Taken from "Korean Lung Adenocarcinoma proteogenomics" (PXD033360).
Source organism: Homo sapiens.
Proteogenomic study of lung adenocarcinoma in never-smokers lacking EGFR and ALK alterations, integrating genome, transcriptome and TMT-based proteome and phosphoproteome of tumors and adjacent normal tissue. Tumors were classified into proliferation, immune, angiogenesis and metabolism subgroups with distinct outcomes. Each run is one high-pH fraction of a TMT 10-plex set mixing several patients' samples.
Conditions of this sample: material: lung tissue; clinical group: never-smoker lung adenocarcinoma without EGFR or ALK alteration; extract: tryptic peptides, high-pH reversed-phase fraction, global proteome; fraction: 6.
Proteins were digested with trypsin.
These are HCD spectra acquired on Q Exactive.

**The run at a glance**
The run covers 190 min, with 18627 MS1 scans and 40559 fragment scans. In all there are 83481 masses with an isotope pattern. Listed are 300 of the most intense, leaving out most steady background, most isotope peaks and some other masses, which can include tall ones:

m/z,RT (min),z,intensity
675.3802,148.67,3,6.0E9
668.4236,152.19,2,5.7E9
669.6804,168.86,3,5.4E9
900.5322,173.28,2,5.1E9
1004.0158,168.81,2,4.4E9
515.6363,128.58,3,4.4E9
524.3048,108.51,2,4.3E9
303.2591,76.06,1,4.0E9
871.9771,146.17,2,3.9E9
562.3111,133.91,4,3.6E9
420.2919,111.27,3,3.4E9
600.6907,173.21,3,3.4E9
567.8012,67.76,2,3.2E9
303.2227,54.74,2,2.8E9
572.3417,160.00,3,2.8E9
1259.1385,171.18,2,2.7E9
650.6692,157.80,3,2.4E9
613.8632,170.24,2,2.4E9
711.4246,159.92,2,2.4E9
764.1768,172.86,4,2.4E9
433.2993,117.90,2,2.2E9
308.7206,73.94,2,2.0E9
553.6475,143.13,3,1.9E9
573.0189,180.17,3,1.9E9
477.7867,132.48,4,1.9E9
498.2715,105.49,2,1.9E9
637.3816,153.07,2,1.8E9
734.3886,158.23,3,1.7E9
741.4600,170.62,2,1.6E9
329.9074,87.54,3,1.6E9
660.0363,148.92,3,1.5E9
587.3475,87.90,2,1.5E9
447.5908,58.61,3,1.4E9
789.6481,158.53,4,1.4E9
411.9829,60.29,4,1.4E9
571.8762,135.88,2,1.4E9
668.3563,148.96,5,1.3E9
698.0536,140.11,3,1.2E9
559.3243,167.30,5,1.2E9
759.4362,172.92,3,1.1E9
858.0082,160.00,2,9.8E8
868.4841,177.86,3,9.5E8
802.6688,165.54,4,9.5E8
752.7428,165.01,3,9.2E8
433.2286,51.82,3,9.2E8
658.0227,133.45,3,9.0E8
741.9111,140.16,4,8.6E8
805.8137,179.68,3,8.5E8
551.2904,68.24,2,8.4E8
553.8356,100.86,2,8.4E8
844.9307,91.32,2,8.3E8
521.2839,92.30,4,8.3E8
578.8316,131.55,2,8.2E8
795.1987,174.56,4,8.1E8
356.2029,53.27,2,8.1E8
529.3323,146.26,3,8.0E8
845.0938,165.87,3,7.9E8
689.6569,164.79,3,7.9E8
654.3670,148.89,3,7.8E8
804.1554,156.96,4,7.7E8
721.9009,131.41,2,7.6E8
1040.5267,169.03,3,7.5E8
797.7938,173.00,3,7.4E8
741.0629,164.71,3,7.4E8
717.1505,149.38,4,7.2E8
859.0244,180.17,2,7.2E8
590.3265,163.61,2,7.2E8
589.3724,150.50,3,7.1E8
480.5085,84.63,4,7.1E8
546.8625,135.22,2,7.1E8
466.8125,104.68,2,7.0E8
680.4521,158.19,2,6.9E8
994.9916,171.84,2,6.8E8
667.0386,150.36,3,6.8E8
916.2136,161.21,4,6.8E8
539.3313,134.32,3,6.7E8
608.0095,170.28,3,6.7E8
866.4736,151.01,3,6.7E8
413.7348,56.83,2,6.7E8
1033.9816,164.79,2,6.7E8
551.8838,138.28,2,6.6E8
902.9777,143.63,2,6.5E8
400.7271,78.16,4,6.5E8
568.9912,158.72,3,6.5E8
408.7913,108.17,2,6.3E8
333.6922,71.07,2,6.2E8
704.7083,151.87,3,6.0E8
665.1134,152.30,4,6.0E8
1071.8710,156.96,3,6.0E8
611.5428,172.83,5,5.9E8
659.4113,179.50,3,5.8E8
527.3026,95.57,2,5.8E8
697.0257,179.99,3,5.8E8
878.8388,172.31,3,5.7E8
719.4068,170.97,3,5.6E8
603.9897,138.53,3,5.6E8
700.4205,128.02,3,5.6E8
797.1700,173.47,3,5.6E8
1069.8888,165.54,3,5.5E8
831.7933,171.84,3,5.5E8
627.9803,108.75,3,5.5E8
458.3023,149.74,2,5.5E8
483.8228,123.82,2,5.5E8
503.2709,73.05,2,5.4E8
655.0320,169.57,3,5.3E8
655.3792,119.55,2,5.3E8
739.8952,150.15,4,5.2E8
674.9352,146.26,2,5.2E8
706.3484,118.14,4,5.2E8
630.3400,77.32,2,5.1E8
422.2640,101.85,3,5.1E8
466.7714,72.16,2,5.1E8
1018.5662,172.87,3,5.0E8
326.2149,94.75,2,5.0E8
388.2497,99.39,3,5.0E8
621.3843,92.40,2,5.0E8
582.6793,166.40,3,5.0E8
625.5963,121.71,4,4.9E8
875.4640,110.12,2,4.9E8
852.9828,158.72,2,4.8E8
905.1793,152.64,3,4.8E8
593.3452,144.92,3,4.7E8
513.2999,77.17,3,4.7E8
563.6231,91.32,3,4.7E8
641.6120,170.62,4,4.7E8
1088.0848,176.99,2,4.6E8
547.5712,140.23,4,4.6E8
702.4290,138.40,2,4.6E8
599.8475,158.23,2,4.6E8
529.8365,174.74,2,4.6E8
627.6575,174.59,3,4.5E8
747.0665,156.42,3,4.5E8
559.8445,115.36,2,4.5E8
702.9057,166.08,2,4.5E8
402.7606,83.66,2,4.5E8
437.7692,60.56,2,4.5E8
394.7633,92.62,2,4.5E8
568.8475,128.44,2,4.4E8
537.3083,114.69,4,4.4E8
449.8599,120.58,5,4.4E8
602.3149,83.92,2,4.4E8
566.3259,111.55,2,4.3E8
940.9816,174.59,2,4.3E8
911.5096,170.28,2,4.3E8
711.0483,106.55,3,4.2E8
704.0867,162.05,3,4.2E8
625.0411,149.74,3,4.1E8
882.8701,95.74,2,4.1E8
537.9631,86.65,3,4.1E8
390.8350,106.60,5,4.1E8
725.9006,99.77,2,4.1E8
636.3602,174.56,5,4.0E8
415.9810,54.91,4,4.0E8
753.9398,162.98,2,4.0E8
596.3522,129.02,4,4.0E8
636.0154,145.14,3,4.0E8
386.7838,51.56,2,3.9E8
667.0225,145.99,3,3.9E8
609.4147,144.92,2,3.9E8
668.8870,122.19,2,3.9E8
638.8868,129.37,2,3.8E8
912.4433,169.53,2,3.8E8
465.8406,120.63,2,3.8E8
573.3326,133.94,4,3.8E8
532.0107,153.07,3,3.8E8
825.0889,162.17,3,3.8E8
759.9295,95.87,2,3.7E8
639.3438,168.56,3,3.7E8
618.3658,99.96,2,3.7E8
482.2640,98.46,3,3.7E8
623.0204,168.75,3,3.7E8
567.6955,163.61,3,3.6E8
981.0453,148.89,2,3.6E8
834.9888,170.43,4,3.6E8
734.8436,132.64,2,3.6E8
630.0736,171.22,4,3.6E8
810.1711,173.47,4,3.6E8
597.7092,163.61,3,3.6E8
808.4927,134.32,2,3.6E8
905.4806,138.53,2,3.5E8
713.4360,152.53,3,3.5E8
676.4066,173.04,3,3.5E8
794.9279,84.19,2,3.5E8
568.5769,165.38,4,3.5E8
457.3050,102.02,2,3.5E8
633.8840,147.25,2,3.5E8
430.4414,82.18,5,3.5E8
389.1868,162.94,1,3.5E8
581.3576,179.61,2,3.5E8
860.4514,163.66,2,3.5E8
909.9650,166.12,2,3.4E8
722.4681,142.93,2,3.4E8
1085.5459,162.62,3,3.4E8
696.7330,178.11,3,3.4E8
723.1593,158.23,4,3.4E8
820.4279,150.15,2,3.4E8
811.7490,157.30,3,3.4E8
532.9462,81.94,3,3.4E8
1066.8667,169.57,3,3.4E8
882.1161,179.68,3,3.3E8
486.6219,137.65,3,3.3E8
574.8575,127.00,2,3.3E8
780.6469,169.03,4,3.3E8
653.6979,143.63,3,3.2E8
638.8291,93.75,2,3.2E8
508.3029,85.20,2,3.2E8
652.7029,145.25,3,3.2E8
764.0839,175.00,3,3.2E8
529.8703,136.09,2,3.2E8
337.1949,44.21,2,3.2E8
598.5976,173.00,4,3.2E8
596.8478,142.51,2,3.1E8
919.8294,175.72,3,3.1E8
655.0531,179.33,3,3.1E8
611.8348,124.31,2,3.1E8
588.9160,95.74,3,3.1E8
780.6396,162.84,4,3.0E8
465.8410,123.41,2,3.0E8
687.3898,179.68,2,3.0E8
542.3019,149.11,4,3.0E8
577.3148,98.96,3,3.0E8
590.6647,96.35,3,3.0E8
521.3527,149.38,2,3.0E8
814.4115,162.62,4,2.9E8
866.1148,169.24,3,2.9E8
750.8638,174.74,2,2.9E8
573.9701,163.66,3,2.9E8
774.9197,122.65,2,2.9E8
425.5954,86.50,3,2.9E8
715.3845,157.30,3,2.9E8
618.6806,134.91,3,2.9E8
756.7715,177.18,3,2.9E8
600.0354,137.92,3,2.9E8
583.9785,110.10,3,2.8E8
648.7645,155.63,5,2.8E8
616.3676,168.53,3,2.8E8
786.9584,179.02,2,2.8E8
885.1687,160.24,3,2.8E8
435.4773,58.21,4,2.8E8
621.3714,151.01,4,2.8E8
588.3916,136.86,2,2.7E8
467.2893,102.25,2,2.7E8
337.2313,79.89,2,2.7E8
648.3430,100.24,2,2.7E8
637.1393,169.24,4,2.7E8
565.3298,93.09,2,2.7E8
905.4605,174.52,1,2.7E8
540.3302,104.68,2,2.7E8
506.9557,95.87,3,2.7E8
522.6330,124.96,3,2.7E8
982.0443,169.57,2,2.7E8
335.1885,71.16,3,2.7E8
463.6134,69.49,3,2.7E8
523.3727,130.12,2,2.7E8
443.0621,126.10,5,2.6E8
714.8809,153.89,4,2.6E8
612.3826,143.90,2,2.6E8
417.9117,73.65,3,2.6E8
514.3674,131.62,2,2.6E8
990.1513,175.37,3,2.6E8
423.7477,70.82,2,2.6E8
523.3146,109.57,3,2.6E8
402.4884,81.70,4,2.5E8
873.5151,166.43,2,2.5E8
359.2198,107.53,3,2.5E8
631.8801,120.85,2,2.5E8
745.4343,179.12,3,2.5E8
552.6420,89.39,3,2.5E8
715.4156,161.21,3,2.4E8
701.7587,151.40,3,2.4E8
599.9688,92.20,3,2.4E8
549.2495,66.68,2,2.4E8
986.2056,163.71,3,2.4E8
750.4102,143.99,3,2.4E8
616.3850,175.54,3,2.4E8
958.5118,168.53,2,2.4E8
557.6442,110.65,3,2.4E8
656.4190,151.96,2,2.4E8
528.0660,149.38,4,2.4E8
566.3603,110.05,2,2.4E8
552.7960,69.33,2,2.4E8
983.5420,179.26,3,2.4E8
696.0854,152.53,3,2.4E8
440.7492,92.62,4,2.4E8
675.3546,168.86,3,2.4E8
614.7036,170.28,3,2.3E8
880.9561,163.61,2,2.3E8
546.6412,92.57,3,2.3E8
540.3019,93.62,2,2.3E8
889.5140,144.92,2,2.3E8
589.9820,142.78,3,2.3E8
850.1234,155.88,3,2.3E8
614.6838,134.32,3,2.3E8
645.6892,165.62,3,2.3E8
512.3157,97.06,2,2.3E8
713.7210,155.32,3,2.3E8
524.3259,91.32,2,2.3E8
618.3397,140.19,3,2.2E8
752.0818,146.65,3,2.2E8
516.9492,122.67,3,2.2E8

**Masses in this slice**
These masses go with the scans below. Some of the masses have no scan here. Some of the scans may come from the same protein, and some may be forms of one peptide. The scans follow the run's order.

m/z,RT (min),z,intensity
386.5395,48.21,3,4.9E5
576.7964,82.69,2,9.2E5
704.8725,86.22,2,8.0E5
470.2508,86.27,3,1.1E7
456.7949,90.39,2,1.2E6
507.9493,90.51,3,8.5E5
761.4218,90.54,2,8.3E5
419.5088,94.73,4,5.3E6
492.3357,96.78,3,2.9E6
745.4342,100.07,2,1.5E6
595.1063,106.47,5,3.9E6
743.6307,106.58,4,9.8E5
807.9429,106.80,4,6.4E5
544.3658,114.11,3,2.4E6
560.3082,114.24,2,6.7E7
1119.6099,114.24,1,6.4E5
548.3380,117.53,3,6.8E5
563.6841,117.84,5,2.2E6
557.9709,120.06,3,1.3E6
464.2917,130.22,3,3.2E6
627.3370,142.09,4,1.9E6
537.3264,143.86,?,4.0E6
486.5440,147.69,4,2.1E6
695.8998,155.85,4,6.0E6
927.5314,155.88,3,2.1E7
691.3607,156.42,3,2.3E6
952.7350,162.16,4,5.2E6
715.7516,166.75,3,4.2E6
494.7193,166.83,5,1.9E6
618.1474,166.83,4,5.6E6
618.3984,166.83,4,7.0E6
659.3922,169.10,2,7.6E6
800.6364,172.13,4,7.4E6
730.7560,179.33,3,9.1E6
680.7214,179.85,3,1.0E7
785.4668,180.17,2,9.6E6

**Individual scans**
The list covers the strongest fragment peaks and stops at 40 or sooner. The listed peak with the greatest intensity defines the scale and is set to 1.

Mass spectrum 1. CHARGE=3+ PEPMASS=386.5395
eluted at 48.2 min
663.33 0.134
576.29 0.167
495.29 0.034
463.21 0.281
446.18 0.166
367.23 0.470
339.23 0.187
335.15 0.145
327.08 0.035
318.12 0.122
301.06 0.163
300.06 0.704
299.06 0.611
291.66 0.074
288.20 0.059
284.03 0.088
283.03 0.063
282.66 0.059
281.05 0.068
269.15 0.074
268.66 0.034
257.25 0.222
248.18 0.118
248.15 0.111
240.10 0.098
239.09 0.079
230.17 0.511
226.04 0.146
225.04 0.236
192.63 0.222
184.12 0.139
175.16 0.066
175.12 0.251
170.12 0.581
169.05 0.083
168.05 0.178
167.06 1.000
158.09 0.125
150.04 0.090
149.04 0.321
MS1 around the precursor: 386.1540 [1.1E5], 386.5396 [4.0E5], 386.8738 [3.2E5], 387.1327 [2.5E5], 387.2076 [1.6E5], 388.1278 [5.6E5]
Leading candidate: [+229.1629]-HQSLQC[+57.0215]R (99%)
From: Urokinase plasminogen activator surface receptor (PLAUR, Q03405)
Assigned peaks: y1 175.12; y2 335.15; y3 463.21; y4 576.29; y5 663.33; b1 367.23; b1^2+ 184.12; b2 495.29; b2^2+ 248.15; b3^2+ 291.66; y1-NH3 158.09; y2-NH3 318.12; y3-NH3 446.18; b3-H2O^2+ 282.66; a1 339.23; tag ion 230.17

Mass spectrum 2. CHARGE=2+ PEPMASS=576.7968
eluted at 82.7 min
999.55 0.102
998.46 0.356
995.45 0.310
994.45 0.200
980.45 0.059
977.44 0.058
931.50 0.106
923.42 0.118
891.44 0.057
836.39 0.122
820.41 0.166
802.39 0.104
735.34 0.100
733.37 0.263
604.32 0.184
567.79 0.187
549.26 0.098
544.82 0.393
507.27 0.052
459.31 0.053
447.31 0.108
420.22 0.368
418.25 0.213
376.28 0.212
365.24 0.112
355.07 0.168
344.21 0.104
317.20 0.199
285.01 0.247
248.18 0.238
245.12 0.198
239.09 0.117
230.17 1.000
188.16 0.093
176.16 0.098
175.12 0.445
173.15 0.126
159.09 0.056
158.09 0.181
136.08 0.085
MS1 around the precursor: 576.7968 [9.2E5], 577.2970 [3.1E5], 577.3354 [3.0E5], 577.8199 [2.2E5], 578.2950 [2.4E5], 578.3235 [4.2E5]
Leading candidate: [+229.1629]-STWESASR (99%)
From: WD repeat- and FYVE domain-containing protein 4 (WDFY4, Q6ZS81)
Assigned peaks: y1 175.12; y4 420.22; y5 549.26; y6 735.34; y7 836.39; b1 317.20; b2 418.25; b3 604.32; b4 733.37; b5 820.41; b6 891.44; y1-NH3 158.09; y2-NH3 245.12; b5-H2O 802.39; precursor-H2O^2+ 567.79; imm. W 159.09; tag ion 230.17

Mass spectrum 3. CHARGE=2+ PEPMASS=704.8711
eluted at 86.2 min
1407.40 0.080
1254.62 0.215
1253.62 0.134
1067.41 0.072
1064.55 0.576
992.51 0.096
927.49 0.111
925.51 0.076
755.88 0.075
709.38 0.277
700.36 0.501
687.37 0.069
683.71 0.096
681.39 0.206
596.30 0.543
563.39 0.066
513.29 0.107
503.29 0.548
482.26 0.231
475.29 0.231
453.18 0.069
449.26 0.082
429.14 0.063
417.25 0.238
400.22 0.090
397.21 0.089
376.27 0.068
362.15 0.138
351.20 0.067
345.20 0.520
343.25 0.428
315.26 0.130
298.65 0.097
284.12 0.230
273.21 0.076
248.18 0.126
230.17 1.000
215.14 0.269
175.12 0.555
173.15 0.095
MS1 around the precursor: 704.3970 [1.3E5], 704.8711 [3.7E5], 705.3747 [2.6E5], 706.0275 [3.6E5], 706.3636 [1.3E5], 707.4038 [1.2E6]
Leading candidate: [+229.1629]-DHNIPGELER (99%)
From: Myosin-10 (MYH10, P35580)
Assigned peaks: y1 175.12; y3 417.25; y6 700.36; y8 927.49; y9 1064.55; b1 345.20; b2 482.26; b3 596.30; b4 709.38; b7 992.51; y3-NH3 400.22; a4 681.39; int PGE 284.12; int IPGE 397.21; tag ion 230.17

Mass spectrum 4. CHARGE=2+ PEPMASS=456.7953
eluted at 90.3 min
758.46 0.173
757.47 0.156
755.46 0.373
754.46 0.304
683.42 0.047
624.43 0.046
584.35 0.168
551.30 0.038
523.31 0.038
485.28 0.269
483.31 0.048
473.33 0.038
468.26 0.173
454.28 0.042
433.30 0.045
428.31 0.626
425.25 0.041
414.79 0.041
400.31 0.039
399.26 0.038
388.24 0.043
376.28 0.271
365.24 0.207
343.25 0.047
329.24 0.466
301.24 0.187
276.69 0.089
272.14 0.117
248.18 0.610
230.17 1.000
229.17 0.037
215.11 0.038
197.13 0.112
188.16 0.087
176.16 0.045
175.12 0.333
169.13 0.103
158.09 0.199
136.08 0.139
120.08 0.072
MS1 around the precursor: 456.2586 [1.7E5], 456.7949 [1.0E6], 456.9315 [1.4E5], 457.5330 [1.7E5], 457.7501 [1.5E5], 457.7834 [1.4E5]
Leading candidate: [+229.1629]-VVPVGGR (60%)
From: Pyruvate kinase PKLR (PKLR, P30613), if the peptide is right
Assigned peaks: y1 175.12; y5 485.28; y6 584.35; b1 329.24; b2 428.31; b4 624.43; y1-NH3 158.09; y2-NH3 215.11; y3-NH3 272.14; y5-NH3 468.26; a1 301.24; a2 400.31; tag ion 230.17

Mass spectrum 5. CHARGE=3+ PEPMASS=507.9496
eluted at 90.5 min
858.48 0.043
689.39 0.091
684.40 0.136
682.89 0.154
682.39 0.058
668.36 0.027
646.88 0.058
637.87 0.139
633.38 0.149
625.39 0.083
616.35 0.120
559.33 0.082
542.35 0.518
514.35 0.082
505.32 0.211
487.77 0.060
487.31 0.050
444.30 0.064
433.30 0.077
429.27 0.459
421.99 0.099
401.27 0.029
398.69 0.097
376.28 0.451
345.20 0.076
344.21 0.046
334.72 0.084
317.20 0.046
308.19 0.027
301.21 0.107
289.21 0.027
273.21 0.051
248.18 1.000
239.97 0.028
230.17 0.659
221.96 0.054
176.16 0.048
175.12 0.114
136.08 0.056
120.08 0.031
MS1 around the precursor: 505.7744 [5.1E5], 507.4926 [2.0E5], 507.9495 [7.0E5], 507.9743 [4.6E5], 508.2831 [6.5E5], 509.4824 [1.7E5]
Leading candidate: [+229.1629]-AQLM[+15.9949]AEQEK[+229.1629] (99%)
From: Guanylate-binding protein 2 (GBP2, P32456)
Assigned peaks: y1 376.28; y2 505.32; y3 633.38; b1 301.21; b2 429.27; b3 542.35; b4 689.39; y2-H2O 487.31; y3-NH3 616.35; y3-H2O^2+ 308.19; b4-CH4SO 625.39; a1 273.21; a2 401.27; a3 514.35; tag ion 230.17

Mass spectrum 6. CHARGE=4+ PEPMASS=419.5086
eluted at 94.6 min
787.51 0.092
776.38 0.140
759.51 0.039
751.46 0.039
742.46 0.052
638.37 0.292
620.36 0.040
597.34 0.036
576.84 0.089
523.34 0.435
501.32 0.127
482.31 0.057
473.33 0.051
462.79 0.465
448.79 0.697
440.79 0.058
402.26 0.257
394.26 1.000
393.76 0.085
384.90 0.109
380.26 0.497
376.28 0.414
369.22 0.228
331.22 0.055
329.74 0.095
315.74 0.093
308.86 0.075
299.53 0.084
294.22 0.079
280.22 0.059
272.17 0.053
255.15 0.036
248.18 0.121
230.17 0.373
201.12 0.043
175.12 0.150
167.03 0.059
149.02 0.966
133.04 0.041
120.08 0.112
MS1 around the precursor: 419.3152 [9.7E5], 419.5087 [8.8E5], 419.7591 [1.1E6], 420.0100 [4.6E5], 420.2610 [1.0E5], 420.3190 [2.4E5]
Leading candidate: [+229.1629]-K[+229.1629]AEHLDFK[+229.1629] (99%)
From: E3 SUMO-protein ligase RanBP2 (RANBP2, P49792)
Assigned peaks: y1 376.28; y2 523.34; y3 638.37; y4 751.46; y6^4+ 255.15; b1^2+ 294.22; b2^2+ 329.74; b3 787.51; b3^2+ 394.26; b4^2+ 462.79; b4^3+ 308.86; b6^2+ 576.84; b6^3+ 384.90; y3-H2O 620.36; a3 759.51; imm. F 120.08; tag ion 230.17

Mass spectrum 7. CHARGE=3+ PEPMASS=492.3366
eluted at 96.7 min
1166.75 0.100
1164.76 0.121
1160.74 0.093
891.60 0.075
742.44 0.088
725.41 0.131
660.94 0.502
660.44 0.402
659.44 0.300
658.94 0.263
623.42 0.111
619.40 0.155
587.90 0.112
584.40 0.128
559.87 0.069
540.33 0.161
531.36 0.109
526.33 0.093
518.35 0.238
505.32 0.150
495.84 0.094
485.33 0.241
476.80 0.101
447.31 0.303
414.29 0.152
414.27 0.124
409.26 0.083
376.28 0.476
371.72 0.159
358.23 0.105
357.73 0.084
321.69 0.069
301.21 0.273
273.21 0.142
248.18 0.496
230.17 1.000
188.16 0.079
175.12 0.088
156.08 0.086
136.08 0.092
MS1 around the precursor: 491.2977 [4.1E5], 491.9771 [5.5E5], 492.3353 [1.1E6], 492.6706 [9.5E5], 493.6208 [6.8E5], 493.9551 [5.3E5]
Leading candidate: [+229.1629]-ALAVASK[+229.1629]K[+229.1629] (99%)
From: Myosin-10 (MYH10, P35580)
Assigned peaks: y1 376.28; y4 891.60; y5^2+ 495.84; y6^2+ 531.36; y7^2+ 587.90; b1 301.21; b2 414.29; b3 485.33; b4 584.40; a1 273.21; tag ion 230.17

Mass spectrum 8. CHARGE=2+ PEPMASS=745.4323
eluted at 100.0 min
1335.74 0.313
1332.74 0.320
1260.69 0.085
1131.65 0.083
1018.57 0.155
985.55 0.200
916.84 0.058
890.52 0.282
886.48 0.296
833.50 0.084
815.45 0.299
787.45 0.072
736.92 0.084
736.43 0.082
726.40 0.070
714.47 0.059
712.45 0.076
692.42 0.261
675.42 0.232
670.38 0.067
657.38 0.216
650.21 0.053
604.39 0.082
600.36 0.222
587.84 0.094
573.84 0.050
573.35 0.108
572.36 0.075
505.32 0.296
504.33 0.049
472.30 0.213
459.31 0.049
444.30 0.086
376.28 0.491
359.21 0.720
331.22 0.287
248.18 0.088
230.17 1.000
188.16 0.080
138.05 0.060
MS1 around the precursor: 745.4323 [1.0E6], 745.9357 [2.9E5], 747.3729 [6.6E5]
Leading candidate: [+229.1629]-ELQGSAAVEK[+229.1629] (99%)
From: Monoacylglycerol lipase ABHD6 (ABHD6, Q9BV23)
Assigned peaks: y1 376.28; y2 505.32; y3 604.39; y4 675.42; y6 833.50; y7 890.52; y8 1018.57; y9 1131.65; b1 359.21; b2 472.30; b3 600.36; b4 657.38; b6 815.45; b7 886.48; b8 985.55; b5-H2O 726.40; a1 331.22; a2 444.30; a3 572.36; a6 787.45; precursor-H2O^2+ 736.43; precursor-NH3^2+ 736.92; tag ion 230.17

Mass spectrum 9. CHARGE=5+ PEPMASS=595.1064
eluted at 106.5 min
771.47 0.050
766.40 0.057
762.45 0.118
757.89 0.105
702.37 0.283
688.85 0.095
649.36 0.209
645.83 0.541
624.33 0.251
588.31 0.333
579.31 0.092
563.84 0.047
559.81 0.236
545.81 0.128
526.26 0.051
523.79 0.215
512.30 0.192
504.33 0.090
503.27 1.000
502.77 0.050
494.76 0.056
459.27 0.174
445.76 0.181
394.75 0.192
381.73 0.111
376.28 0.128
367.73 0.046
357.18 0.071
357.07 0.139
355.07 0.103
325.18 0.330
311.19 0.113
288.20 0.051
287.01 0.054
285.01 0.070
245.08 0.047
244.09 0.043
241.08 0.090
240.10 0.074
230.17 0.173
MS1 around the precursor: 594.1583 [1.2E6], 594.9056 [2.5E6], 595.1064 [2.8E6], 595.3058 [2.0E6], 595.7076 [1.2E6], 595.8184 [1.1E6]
Leading candidate: [+229.1629]-M[+15.9949]QAHIQDLEEQLDEEEGARQK[+229.1629] (90%)
From: Myosin-10 (MYH10, P35580)
Assigned peaks: y1 376.28; y2 504.33; y5^2+ 394.75; y6^2+ 459.27; y7^2+ 523.79; y8^2+ 588.31; y9^2+ 645.83; y10^2+ 702.37; y11^2+ 766.40; y5-NH3 771.47; y8-H2O^2+ 579.31; y11-NH3^2+ 757.89; b3-CH4SO 512.30; b4-CH4SO 649.36; b5-CH4SO 762.45; b7-H2O^2+ 526.26; int IQD 357.18; tag ion 230.17

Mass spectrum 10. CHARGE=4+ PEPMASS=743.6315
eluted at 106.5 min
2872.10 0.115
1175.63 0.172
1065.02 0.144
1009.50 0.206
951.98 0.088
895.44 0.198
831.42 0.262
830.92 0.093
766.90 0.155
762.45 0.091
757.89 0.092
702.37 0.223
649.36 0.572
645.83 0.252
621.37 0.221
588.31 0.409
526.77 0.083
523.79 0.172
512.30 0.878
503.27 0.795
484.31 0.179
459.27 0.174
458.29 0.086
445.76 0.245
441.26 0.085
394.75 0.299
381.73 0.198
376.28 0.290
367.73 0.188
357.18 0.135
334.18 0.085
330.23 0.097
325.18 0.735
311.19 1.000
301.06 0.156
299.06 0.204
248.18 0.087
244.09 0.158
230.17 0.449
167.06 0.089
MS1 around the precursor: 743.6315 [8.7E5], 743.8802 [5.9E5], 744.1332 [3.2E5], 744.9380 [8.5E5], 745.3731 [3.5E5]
The same neutral mass as scan 9, at another charge and at about the same time. The peaks in common include that scan's y1, y5^2+, y6^2+, y7^2+, y8^2+, y9^2+ and y10^2+.
Leading candidate: [+229.1629]-M[+15.9949]QAHIQDLEEQLDEEEGARQK[+229.1629] (90%)
From: Myosin-10 (MYH10, P35580)
Assigned peaks: y1 376.28; y5^2+ 394.75; y6^2+ 459.27; y7^2+ 523.79; y8 1175.63; y8^2+ 588.31; y9^2+ 645.83; y10^2+ 702.37; y12^2+ 830.92; y13^2+ 895.44; y14^2+ 951.98; y15^2+ 1009.50; y11-NH3^2+ 757.89; y16-NH3^2+ 1065.02; b2-CH4SO 441.26; b3-CH4SO 512.30; b4-CH4SO 649.36; b5-CH4SO 762.45; int IQD 357.18; tag ion 230.17

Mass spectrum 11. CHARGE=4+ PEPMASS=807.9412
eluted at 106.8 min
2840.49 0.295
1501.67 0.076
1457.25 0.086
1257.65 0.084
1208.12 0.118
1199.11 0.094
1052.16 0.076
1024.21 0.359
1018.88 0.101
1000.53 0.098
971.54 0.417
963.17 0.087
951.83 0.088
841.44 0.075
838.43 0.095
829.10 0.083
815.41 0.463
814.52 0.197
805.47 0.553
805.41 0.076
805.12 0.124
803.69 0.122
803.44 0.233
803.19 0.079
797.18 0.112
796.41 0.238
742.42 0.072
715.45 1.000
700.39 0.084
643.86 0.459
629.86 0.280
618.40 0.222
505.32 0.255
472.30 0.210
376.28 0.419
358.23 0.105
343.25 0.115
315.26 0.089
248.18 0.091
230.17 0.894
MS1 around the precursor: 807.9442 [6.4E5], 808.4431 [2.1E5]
Leading candidate: [+229.1629]-LENNDNK[+229.1629]PVTNSRDTQEVPLEK[+229.1629] at M+1 (55%) / [+229.1629]-LENNDNK[+229.1629]PVTN[+0.9840]SRDTQEVPLEK[+229.1629] (20%) / [+229.1629]-LENNDNK[+229.1629]PVTNSRDTQ[+0.9840]EVPLEK[+229.1629] (5%)
From: YTH domain-containing family protein 1 (YTHDF1, Q9BYJ9) (or a close relative), if the peptide is right
Assigned peaks (best match): y1 376.28; y2 505.32; y3 618.40; y4 715.45; y4^2+ 358.23; y5 814.52; y17^3+ 805.12; b1 343.25; b2 472.30; b5 815.41; b7^2+ 643.86; b17^3+ 805.41; b18^3+ 838.43; b17-NH3^2+ 1199.11; a1 315.26; precursor-H2O^4+ 803.19; precursor-NH3^4+ 803.44; tag ion 230.17; precursor-NH3^4+ M+1 803.69

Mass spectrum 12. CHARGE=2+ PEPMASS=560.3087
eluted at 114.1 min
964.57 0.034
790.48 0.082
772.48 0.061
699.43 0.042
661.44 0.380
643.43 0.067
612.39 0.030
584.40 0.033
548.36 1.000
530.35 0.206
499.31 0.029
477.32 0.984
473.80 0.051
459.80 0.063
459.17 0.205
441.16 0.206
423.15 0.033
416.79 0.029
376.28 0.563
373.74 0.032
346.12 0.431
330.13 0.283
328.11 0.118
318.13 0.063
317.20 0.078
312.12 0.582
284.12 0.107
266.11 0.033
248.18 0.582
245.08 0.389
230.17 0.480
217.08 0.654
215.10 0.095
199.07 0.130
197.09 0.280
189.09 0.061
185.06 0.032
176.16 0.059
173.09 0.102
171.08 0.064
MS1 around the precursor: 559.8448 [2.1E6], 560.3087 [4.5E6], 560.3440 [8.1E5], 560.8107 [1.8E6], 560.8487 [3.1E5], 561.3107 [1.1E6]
Leading candidate: [+42.0106]-ATDELATK[+229.1629] (99%)
From: EF-hand domain-containing protein D2 (EFHD2, Q96C19)
Assigned peaks: y1 376.28; y2 477.32; y3 548.36; y4 661.44; y5 790.48; b2 215.10; b3 330.13; b4 459.17; y3-H2O 530.35; y4-H2O 643.43; y5-H2O 772.48; b2-H2O 197.09; b3-H2O 312.12; b4-H2O 441.16; int AT 173.09; int TD-CO 189.09; int TD-H2O 199.07; int TD 217.08; int DE 245.08; int TDE-H2O 328.11; int TDE 346.12; tag ion 230.17

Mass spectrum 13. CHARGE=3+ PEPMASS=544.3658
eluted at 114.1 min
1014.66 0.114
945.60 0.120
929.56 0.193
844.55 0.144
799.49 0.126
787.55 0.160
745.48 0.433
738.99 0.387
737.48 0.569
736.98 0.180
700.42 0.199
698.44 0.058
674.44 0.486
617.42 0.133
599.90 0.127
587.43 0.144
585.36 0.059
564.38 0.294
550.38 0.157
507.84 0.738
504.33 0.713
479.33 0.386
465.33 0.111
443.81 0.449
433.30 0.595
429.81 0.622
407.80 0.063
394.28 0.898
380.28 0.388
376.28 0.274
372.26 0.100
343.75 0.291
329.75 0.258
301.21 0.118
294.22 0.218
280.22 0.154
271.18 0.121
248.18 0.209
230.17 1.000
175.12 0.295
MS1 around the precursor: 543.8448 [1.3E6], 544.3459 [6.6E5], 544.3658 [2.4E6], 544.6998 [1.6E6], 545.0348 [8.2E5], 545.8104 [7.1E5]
Leading candidate: [+229.1629]-K[+229.1629]VTVAGLAGK[+229.1629] (99%)
From: Parkinson disease protein 7 (PARK7, Q99497)
Assigned peaks: y1 376.28; y2 433.30; y3 504.33; y4 617.42; y5 674.44; y6 745.48; y7 844.55; y8 945.60; b1 587.43; b1^2+ 294.22; b2^2+ 343.75; b3 787.55; b3^2+ 394.28; b4^2+ 443.81; b5^2+ 479.33; b6 1014.66; b6^2+ 507.84; b7^2+ 564.38; b8^2+ 599.90; tag ion 230.17

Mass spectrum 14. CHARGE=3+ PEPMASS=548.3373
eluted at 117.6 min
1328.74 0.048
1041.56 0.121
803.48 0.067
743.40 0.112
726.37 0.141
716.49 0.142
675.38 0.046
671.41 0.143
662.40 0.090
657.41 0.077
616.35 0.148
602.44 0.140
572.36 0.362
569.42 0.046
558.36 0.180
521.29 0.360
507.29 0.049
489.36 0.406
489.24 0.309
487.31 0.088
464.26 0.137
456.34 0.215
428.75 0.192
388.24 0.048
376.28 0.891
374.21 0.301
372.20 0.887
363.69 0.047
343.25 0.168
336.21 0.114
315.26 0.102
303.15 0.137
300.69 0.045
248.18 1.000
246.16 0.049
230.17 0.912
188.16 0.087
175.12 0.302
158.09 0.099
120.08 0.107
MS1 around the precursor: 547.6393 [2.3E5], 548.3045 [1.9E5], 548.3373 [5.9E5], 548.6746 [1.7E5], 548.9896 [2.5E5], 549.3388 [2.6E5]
Leading candidate: [+229.1629]-RNQDLANLIK[+229.1629] (99%)
From: Sciellin (SCEL, O95171)
Assigned peaks: y1 376.28; y2 489.36; y3 602.44; y4 716.49; b4 743.40; b4^2+ 372.20; b5^2+ 428.75; b6^2+ 464.26; b7 1041.56; b7^2+ 521.29; b4-NH3 726.37; b4-NH3^2+ 363.69; tag ion 230.17

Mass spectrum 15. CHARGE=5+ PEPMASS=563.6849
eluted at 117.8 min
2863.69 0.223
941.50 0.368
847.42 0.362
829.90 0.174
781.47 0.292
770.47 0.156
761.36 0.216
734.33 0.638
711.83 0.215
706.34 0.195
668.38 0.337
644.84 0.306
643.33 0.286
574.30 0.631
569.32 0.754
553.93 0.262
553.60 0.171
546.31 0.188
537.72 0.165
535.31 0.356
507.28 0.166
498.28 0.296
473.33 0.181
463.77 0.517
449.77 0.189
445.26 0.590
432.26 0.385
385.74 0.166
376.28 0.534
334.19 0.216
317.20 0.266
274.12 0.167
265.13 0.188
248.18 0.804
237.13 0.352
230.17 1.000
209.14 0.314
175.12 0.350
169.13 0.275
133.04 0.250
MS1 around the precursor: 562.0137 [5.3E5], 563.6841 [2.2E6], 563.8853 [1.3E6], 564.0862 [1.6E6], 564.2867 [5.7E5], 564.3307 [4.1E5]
Leading candidate: [+229.1629]-SQEC[+57.0215]LIPVHVDGDGHC[+57.0215]LVHAVSR (99%)
From: Deubiquitinating protein VCPIP1 (VCPIP1, Q96JH7)
Assigned peaks: y1 175.12; y4 432.26; y5 569.32; y6 668.38; y7 781.47; y8 941.50; y13^2+ 711.83; y14^2+ 761.36; y15^2+ 829.90; y15^3+ 553.60; b1 317.20; b2 445.26; b3 574.30; b4 734.33; b5 847.42; a3 546.31; a4 706.34; int VH-CO 209.14; int VH 237.13; int C[+57.0215]L 274.12; int PVH 334.19; imm. C(cam) 133.04; tag ion 230.17; y15^3+ M+1 553.93

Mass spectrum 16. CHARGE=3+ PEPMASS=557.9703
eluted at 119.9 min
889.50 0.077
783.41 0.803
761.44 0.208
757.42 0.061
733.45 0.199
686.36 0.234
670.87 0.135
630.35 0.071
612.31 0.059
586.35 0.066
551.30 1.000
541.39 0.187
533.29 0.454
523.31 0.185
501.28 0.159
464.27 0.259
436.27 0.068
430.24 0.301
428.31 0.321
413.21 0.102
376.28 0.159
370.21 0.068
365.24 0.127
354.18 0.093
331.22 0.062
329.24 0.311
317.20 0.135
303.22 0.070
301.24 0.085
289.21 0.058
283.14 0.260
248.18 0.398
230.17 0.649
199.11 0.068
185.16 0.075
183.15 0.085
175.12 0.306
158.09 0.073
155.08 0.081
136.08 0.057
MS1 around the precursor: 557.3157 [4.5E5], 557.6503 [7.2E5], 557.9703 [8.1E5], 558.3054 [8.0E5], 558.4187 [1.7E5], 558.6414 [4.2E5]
Leading candidate: [+229.1629]-SFSPLQPGQAPTGR (99%)
From: Autophagy-related protein 9A (ATG9A, Q7Z3C6)
Assigned peaks: y1 175.12; y4 430.24; y5 501.28; y7 686.36; y8 783.41; b1 317.20; b2 464.27; b3 551.30; b5 761.44; b6 889.50; y1-NH3 158.09; y4-NH3 413.21; y6-NH3 612.31; b3-H2O 533.29; b4-H2O 630.35; a1 289.21; a2 436.27; a3 523.31; a5 733.45; int PG 155.08; int PT 199.11; int QPG 283.14; int PGQA 354.18; tag ion 230.17

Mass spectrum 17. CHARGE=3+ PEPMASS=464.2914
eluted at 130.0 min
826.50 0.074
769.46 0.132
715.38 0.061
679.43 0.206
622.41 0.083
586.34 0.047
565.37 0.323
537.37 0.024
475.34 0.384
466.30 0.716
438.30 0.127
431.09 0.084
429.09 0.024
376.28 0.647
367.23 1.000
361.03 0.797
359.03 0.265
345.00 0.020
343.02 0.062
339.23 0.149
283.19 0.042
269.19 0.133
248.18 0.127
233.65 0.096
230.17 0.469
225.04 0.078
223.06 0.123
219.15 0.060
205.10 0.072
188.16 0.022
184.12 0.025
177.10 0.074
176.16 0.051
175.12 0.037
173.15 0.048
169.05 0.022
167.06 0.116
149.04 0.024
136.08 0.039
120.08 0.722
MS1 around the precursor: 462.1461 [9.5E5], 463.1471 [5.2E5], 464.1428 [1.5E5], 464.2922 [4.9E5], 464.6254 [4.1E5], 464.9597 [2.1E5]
Leading candidate: [+229.1629]-HVVFGFVK[+229.1629] (99%)
From: E3 SUMO-protein ligase RanBP2 (RANBP2, P49792)
Assigned peaks: y1 376.28; y2 475.34; y3 622.41; y4 679.43; y5 826.50; b1 367.23; b1^2+ 184.12; b2 466.30; b2^2+ 233.65; b3 565.37; b3^2+ 283.19; b5 769.46; a1 339.23; a2 438.30; a3 537.37; int FG-CO 177.10; int FG 205.10; imm. F 120.08; tag ion 230.17

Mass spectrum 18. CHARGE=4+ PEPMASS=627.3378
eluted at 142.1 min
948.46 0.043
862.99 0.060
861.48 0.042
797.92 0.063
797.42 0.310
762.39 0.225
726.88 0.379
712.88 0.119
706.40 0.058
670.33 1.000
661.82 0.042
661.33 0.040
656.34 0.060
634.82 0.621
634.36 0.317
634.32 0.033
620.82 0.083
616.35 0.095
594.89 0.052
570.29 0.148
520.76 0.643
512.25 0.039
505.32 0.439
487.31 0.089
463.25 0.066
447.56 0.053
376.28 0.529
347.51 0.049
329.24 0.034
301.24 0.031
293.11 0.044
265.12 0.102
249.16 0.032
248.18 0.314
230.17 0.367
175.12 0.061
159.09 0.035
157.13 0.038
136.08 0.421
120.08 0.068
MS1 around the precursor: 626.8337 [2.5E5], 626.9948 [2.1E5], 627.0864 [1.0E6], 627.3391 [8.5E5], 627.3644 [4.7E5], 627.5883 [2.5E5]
Leading candidate: [+229.1629]-RLC[+57.0215]HEDVEALAAIYEEK[+229.1629] at M+2 (99%)
From: Death-associated protein kinase 3 (DAPK3, O43293)
Assigned peaks: y1 376.28; y2 505.32; y3 634.36; y4 797.42; b5^2+ 463.25; b6^2+ 520.76; b6^3+ 347.51; b7^2+ 570.29; b8^2+ 634.82; b9^2+ 670.33; b10^2+ 726.88; b11^2+ 762.39; b12^2+ 797.92; y2-H2O 487.31; y3-H2O 616.35; b6-NH3^2+ 512.25; b9-H2O^2+ 661.33; b9-NH3^2+ 661.82; int YE-CO 265.12; int YE 293.11; imm. Y 136.08; tag ion 230.17

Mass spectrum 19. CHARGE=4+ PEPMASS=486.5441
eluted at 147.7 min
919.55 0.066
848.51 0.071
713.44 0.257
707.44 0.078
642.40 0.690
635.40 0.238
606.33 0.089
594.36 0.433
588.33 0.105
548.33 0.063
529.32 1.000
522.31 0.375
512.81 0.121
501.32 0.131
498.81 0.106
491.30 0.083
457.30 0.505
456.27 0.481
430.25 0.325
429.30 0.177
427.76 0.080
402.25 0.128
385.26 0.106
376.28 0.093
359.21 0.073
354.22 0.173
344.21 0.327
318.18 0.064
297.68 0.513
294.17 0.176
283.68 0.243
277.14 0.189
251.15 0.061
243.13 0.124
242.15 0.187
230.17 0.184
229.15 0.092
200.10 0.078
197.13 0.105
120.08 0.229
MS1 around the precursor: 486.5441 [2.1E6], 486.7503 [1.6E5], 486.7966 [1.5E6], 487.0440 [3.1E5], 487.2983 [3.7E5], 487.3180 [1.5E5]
Leading candidate: [+229.1629]-NIHIFGLANVLHRPI (99%)
From: Deubiquitinating protein VCPIP1 (VCPIP1, Q96JH7)
Assigned peaks: y2 229.15; y3 385.26; y4 522.31; y5 635.40; y7 848.51; y8 919.55; b1 344.21; b2 457.30; b3 594.36; b3^2+ 297.68; b4 707.44; b4^2+ 354.22; b5^2+ 427.76; b6^2+ 456.27; b7^2+ 512.81; b8^2+ 548.33; a2 429.30; int GLA 242.15; int IH 251.15; int HR 294.17; int IFG 318.18; imm. F 120.08; tag ion 230.17

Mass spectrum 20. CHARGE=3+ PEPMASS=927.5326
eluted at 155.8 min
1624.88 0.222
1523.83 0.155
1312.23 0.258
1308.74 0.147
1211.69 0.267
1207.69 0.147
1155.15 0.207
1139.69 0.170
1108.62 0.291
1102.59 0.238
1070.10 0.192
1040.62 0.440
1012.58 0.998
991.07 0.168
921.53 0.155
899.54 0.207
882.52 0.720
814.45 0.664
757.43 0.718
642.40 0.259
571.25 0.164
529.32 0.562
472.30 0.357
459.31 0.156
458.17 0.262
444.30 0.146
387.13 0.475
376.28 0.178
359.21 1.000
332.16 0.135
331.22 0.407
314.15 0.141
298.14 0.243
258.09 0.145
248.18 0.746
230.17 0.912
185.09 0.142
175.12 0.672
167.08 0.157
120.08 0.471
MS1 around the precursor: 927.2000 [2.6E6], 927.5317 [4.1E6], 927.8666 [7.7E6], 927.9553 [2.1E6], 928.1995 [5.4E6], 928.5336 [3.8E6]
Leading candidate: [+229.1629]-ELGIDGLIVTNTTVSRPAGLQGALR (90%)
From: Dihydroorotate dehydrogenase (quinone), mitochondrial (DHODH, Q02127)
Assigned peaks: y1 175.12; y9 882.52; y20^2+ 1012.58; y21^2+ 1070.10; y23^2+ 1155.15; b1 359.21; b2 472.30; b3 529.32; b4 642.40; b5 757.43; b6 814.45; b8 1040.62; b9 1139.69; y11-NH3 1108.62; y12-NH3 1207.69; y13-NH3 1308.74; y15-NH3 1523.83; y16-NH3 1624.88; a1 331.22; a2 444.30; precursor-H2O^3+ 921.53; tag ion 230.17

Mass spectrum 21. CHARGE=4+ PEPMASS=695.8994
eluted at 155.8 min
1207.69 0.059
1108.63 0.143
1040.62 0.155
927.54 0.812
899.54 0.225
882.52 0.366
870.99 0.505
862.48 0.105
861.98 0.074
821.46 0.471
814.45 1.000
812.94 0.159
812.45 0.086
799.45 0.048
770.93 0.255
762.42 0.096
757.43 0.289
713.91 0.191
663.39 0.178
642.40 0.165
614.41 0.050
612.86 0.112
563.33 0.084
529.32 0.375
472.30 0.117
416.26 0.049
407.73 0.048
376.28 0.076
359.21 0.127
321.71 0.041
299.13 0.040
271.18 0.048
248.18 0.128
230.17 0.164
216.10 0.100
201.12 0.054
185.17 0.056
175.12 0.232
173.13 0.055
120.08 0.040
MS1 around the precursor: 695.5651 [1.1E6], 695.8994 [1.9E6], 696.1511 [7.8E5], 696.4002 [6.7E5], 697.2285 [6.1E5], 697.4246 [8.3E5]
The same neutral mass as scan 20, in a different charge state and at about the same time. Shared peaks include scan 20's b2, b3, b4, b5, b6, b8, y1 and y9.
Leading candidate: [+229.1629]-ELGIDGLIVTNTTVSRPAGLQGALR (99%)
From: Dihydroorotate dehydrogenase (quinone), mitochondrial (DHODH, Q02127)
Assigned peaks: y1 175.12; y4 416.26; y9 882.52; y11^2+ 563.33; y12^2+ 612.86; y13^2+ 663.39; y14^2+ 713.91; y15^2+ 770.93; y16^2+ 821.46; y17^2+ 870.99; b1 359.21; b2 472.30; b3 529.32; b4 642.40; b5 757.43; b6 814.45; b7 927.54; b8 1040.62; y2-NH3 271.18; y11-NH3 1108.63; y12-NH3 1207.69; y15-NH3^2+ 762.42; y16-H2O^2+ 812.45; y16-NH3^2+ 812.94; y17-H2O^2+ 861.98; y17-NH3^2+ 862.48; a4 614.41; a7 899.54; int VT-CO 173.13; int VT 201.12; int TN 216.10; tag ion 230.17

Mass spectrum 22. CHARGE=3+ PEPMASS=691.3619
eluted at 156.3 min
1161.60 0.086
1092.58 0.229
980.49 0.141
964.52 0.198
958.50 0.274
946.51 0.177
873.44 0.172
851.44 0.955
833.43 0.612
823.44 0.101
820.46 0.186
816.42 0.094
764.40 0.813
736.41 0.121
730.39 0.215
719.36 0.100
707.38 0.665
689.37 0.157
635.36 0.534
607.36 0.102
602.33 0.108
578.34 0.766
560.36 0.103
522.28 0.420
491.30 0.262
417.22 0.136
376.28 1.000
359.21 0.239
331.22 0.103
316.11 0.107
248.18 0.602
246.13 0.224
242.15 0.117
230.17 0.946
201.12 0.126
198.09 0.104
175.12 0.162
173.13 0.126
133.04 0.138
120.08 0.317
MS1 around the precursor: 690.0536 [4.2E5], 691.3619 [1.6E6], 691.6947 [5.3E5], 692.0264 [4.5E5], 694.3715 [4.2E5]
Leading candidate: [+229.1629]-EYLESLQC[+57.0215]LESDK[+229.1629] (99%)
From: E3 SUMO-protein ligase RanBP2 (RANBP2, P49792) (or a close relative)
Assigned peaks: y1 376.28; y2 491.30; y3 578.34; y4 707.38; y5 820.46; y6 980.49; y10^2+ 719.36; b1 359.21; b2 522.28; b3 635.36; b4 764.40; b5 851.44; b6 964.52; b7 1092.58; y4-H2O 689.37; b5-H2O 833.43; b6-H2O 946.51; a1 331.22; a3 607.36; a4 736.41; a5 823.44; int SL-CO 173.13; int SL 201.12; int LQ 242.15; imm. C(cam) 133.04; tag ion 230.17

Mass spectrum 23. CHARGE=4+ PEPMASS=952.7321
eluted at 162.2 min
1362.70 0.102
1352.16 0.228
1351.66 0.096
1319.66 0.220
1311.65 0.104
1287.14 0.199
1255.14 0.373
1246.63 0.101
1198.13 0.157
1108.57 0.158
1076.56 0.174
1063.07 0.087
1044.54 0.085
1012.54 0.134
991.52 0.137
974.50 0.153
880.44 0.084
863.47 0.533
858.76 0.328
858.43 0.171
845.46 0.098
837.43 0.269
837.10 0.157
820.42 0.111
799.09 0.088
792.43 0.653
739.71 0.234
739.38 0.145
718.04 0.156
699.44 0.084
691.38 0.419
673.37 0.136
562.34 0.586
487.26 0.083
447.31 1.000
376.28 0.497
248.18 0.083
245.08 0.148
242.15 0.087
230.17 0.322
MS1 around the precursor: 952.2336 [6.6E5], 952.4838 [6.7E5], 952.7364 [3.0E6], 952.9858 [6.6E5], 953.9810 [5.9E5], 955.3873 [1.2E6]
Leading candidate: [+229.1629]-RALEQQVEEM[+15.9949]RTQLEELEDELQATEDAK[+229.1629] at M+2 (85%)
From: Myosin-10 (MYH10, P35580)
Assigned peaks: y1 376.28; y2 447.31; y3 562.34; y4 691.38; y5 792.43; y6 863.47; y7 991.52; b4 699.44; b16^2+ 1108.57; b19^2+ 1287.14; b19^3+ 858.43; b20^2+ 1351.66; y4-H2O 673.37; y6-H2O 845.46; y7-NH3 974.50; y7-H2O^2+ 487.26; int QL 242.15; int ED 245.08; tag ion 230.17; b19^3+ M+1 858.76; b20^2+ M+1 1352.16

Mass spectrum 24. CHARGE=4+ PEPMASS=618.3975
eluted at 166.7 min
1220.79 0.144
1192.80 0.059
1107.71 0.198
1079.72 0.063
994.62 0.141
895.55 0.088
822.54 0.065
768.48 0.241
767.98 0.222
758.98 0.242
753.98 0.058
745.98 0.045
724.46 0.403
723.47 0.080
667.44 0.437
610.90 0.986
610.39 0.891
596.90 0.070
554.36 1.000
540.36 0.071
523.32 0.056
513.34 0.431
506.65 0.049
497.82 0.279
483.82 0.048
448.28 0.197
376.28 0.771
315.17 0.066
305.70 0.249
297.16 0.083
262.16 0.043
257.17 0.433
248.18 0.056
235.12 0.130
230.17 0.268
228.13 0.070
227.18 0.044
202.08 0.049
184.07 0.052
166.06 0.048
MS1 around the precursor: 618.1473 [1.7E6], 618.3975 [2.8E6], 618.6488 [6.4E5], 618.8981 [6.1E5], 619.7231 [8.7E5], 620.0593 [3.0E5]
Leading candidate: [+229.1629]-VRIPAEVLILNSIVLPHK[+229.1629] at M+1 (99%)
From: Mannose-1-phosphate guanylyltransferase regulatory subunit alpha (GMPPA, Q96IJ6)
Assigned peaks: y1 376.28; y2 513.34; y2^2+ 257.17; y3 610.39; y3^2+ 305.70; y4 723.47; y5 822.54; b6 895.55; b6^2+ 448.28; b7 994.62; b7^2+ 497.82; b8 1107.71; b8^2+ 554.36; b9 1220.79; b9^2+ 610.90; b10^2+ 667.44; b11^2+ 724.46; b12^2+ 767.98; b12-H2O^2+ 758.98; a8 1079.72; a9 1192.80; int NS-H2O 184.07; int NS 202.08; int LI 227.18; int LN 228.13; int PH 235.12; int LNS-H2O 297.16; int LNS 315.17; tag ion 230.17; b12^2+ M+1 768.48

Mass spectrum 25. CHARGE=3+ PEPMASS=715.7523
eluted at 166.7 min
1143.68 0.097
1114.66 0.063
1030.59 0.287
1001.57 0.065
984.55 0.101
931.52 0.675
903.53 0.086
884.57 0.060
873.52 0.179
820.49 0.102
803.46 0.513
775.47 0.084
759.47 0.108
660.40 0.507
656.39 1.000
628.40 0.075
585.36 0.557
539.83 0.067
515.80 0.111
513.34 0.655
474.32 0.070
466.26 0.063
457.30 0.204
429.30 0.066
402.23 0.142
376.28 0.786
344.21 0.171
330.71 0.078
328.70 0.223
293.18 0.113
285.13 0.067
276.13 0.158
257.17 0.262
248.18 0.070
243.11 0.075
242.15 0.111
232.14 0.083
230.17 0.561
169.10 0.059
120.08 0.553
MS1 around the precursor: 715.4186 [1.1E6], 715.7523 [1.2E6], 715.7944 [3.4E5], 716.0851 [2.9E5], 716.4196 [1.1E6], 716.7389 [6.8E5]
Leading candidate: [+229.1629]-NLQAFQVLQNVFHK[+229.1629] at M+1 (99%)
From: WD repeat- and FYVE domain-containing protein 4 (WDFY4, Q6ZS81)
Assigned peaks: y1 376.28; y2 513.34; y2^2+ 257.17; y3 660.40; y3^2+ 330.71; y4 759.47; y5 873.52; y6 1001.57; y7 1114.66; b1 344.21; b2 457.30; b3 585.36; b4 656.39; b5 803.46; b6 931.52; b7 1030.59; b8 1143.68; y6-NH3 984.55; a2 429.30; a4 628.40; a5 775.47; a6 903.53; int LQ 242.15; int QN 243.11; int FQ 276.13; int FH 285.13; imm. F 120.08; tag ion 230.17

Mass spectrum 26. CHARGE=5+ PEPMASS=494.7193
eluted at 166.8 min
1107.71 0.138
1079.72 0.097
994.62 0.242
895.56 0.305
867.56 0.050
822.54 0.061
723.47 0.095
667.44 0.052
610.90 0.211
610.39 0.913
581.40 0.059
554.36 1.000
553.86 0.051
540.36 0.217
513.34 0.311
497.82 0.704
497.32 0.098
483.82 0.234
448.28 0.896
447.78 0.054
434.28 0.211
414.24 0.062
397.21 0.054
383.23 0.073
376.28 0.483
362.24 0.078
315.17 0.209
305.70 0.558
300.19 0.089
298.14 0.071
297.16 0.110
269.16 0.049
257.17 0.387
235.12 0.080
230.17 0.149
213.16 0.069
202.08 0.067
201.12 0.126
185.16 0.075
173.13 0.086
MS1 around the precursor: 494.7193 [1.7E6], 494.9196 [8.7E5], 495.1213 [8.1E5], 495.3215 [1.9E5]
Leading candidate: [+229.1629]-VRIPAEVLILNSIVLPHK[+229.1629] (99%)
From: Mannose-1-phosphate guanylyltransferase regulatory subunit alpha (GMPPA, Q96IJ6)
Assigned peaks: y1 376.28; y2 513.34; y2^2+ 257.17; y3 610.39; y3^2+ 305.70; y4 723.47; y4^2+ 362.24; y5 822.54; b6 895.56; b6^2+ 448.28; b7 994.62; b7^2+ 497.82; b8 1107.71; b8^2+ 554.36; b9^2+ 610.90; b10^2+ 667.44; b3-NH3 581.40; a6 867.56; a8 1079.72; int SI-CO 173.13; int VL-CO 185.16; int SI 201.12; int NS 202.08; int VL 213.16; int PH 235.12; int LNS-H2O 297.16; int PAE 298.14; int SIV 300.19; int LNS 315.17; int PAEV 397.21; int NSIV 414.24; tag ion 230.17

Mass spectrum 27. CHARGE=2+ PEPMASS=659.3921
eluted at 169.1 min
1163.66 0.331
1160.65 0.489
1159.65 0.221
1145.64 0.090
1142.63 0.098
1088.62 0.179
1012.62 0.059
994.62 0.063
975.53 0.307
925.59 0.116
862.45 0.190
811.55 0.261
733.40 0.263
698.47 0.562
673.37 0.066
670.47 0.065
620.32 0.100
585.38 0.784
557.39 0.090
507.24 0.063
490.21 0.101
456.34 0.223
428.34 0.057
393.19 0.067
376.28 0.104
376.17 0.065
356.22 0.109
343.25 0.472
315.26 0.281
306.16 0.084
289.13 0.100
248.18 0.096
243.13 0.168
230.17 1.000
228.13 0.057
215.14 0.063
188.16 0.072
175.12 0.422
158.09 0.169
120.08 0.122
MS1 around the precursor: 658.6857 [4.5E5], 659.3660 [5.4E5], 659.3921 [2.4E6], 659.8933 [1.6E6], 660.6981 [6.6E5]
Leading candidate: [+229.1629]-LIEILNSMR (99%)
From: CBP80/20-dependent translation initiation factor (CTIF, O43310)
Assigned peaks: y1 175.12; y2 306.16; y3 393.19; y4 507.24; y5 620.32; y6 733.40; y7 862.45; y8 975.53; b1 343.25; b2 456.34; b3 585.38; b4 698.47; b5 811.55; b6 925.59; b7 1012.62; y1-NH3 158.09; y2-NH3 289.13; y3-NH3 376.17; y4-NH3 490.21; b7-H2O 994.62; a1 315.26; a2 428.34; a3 557.39; a4 670.47; int IE-CO 215.14; int LN 228.13; int IE 243.13; int IEI 356.22; tag ion 230.17

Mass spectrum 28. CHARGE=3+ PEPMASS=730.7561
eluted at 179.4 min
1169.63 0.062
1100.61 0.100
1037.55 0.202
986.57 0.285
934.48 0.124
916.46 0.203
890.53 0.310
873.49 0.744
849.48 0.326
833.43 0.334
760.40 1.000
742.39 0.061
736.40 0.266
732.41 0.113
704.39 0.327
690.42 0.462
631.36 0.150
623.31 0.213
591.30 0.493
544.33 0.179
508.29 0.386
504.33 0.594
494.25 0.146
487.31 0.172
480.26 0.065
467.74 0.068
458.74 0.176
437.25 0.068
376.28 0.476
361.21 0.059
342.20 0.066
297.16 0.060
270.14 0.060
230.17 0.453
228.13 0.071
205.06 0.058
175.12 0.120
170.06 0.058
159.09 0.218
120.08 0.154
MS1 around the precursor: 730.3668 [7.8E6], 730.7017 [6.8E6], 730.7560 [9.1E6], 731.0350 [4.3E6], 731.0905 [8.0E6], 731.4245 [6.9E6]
Leading candidate: [+229.1629]-NSLSEILNSISLWQK[+229.1629] (99%)
From: Transmembrane channel-like protein 5 (TMC5, Q6UXY8)
Assigned peaks: y1 376.28; y2 504.33; y3 690.42; y5 890.53; b3 544.33; b4 631.36; b5 760.40; b6 873.49; b7 986.57; b8 1100.61; y2-NH3 487.31; b5-H2O 742.39; b9-H2O 1169.63; a5 732.41; int LN 228.13; imm. W 159.09; tag ion 230.17
Probable co-eluting peptide: [+229.1629]-MTELETAM[+15.9949]GMIIDVFSR [z=3] - y1 175.12; y4 508.29; b3 591.30; y5 623.31; b4 704.39; y6 736.40; b5 833.43; y7 849.48; b6 934.48; y9 1037.55

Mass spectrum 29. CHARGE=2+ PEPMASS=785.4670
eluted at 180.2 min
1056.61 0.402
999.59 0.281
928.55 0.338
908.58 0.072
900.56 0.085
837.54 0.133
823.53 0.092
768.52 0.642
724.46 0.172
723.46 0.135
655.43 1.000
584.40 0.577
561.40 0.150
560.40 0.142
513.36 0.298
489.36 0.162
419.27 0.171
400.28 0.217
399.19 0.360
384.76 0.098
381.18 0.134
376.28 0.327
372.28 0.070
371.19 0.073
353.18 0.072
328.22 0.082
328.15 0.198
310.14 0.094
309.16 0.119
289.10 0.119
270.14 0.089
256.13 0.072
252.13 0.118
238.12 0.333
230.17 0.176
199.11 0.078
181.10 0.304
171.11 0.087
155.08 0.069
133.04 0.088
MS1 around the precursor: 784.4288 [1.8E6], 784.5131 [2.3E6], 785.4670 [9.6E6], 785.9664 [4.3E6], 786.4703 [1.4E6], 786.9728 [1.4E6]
Leading candidate: [+229.1629]-GLIAAIC[+57.0215]AGPTALL (99%)
From: Parkinson disease protein 7 (PARK7, Q99497)
Assigned peaks: b2 400.28; b3 513.36; b4 584.40; b5 655.43; b6 768.52; b7 928.55; b8 999.59; b9 1056.61; a2 372.28; a7 900.56; int GP 155.08; int PT-CO 171.11; int PT-H2O 181.10; int PT 199.11; int GPT-H2O 238.12; int PTA-H2O 252.13; int GPT 256.13; int PTA 270.14; int C[+57.0215]AG 289.10; imm. C(cam) 133.04; tag ion 230.17

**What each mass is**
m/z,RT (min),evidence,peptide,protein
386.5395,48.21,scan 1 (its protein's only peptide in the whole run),[+229.1629]-HQSLQC[+57.0215]R,PLAUR (rests on one peptide)
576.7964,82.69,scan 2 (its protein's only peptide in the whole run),[+229.1629]-STWESASR,WDFY4 (rests on one peptide)
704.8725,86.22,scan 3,[+229.1629]-DHNIPGELER,MYH10
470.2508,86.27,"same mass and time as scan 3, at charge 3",[+229.1629]-DHNIPGELER,MYH10
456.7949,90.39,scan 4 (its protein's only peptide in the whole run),[+229.1629]-VVPVGGR (uncertain),"PKLR, if the peptide is right (rests on one peptide)"
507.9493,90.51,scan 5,[+229.1629]-AQLM[+15.9949]AEQEK[+229.1629],GBP2
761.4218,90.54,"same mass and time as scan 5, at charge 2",[+229.1629]-AQLM[+15.9949]AEQEK[+229.1629],GBP2
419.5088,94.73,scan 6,[+229.1629]-K[+229.1629]AEHLDFK[+229.1629],RANBP2
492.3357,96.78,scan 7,[+229.1629]-ALAVASK[+229.1629]K[+229.1629],MYH10
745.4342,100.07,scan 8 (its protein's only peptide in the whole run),[+229.1629]-ELQGSAAVEK[+229.1629],ABHD6 (rests on one peptide)
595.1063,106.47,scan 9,[+229.1629]-M[+15.9949]QAHIQDLEEQLDEEEGARQK[+229.1629],MYH10
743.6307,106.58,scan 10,[+229.1629]-M[+15.9949]QAHIQDLEEQLDEEEGARQK[+229.1629],MYH10
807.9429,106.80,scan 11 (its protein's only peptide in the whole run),[+229.1629]-LENNDNK[+229.1629]PVTNSRDTQEVPLEK[+229.1629] at M+1 (uncertain),"YTHDF1 (or a close relative), if the peptide is right (rests on one peptide)"
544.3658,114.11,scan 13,[+229.1629]-K[+229.1629]VTVAGLAGK[+229.1629],PARK7
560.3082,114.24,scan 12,[+42.0106]-ATDELATK[+229.1629],EFHD2
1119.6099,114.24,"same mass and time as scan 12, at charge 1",[+42.0106]-ATDELATK[+229.1629],EFHD2
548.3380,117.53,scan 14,[+229.1629]-RNQDLANLIK[+229.1629],SCEL
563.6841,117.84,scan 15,[+229.1629]-SQEC[+57.0215]LIPVHVDGDGHC[+57.0215]LVHAVSR,VCPIP1
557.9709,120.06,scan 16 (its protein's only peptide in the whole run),[+229.1629]-SFSPLQPGQAPTGR,ATG9A (rests on one peptide)
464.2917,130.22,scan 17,[+229.1629]-HVVFGFVK[+229.1629],RANBP2
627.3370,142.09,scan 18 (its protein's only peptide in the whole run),[+229.1629]-RLC[+57.0215]HEDVEALAAIYEEK[+229.1629] at M+2,DAPK3 (rests on one peptide)
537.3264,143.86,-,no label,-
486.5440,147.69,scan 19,[+229.1629]-NIHIFGLANVLHRPI,VCPIP1
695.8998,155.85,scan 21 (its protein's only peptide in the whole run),[+229.1629]-ELGIDGLIVTNTTVSRPAGLQGALR,DHODH (rests on one peptide)
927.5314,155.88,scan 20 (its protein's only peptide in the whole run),[+229.1629]-ELGIDGLIVTNTTVSRPAGLQGALR,DHODH (rests on one peptide)
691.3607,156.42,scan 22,[+229.1629]-EYLESLQC[+57.0215]LESDK[+229.1629],RANBP2 (or a close relative)
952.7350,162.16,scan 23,[+229.1629]-RALEQQVEEM[+15.9949]RTQLEELEDELQATEDAK[+229.1629] at M+2,MYH10
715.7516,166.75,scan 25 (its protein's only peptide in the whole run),[+229.1629]-NLQAFQVLQNVFHK[+229.1629] at M+1,WDFY4 (rests on one peptide)
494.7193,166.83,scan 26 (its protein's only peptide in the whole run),[+229.1629]-VRIPAEVLILNSIVLPHK[+229.1629],GMPPA (rests on one peptide)
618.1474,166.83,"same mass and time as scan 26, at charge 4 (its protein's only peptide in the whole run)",[+229.1629]-VRIPAEVLILNSIVLPHK[+229.1629],GMPPA (rests on one peptide)
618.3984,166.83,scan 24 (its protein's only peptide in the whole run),[+229.1629]-VRIPAEVLILNSIVLPHK[+229.1629] at M+1,GMPPA (rests on one peptide)
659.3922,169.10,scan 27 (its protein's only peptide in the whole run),[+229.1629]-LIEILNSMR,CTIF (rests on one peptide)
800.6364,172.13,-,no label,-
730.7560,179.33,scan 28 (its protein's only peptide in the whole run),[+229.1629]-NSLSEILNSISLWQK[+229.1629],TMC5 (rests on one peptide)
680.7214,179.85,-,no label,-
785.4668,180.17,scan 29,[+229.1629]-GLIAAIC[+57.0215]AGPTALL,PARK7

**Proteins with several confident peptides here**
- Scans 2 and 25: 2 peptides of WD repeat- and FYVE domain-containing protein 4 (WDFY4, Q6ZS81). These scans cover residues 382-395 and 2675-2682 of its 3184 residues.
- Scans 3, 7, 9, 10 and 23: 4 peptides of Myosin-10 (MYH10, P35580). These scans cover residues 207-216, 948-968, 1535-1562 and 1613-1620 of its 1976 residues.
- Scans 6, 17 and 22: 3 peptides of E3 SUMO-protein ligase RanBP2 (RANBP2, P49792). These scans cover residues 213-225 and 3178-3193 of its 3224 residues. 1 of the peptides could also come from a close relative.
- Scans 13 and 29: 2 peptides of Parkinson disease protein 7 (PARK7, Q99497). These scans cover residues 32-41 and 100-113 of its 189 residues.
- Scans 15 and 19: 2 peptides of Deubiquitinating protein VCPIP1 (VCPIP1, Q96JH7). These scans cover residues 204-226 and 289-303 of its 1222 residues.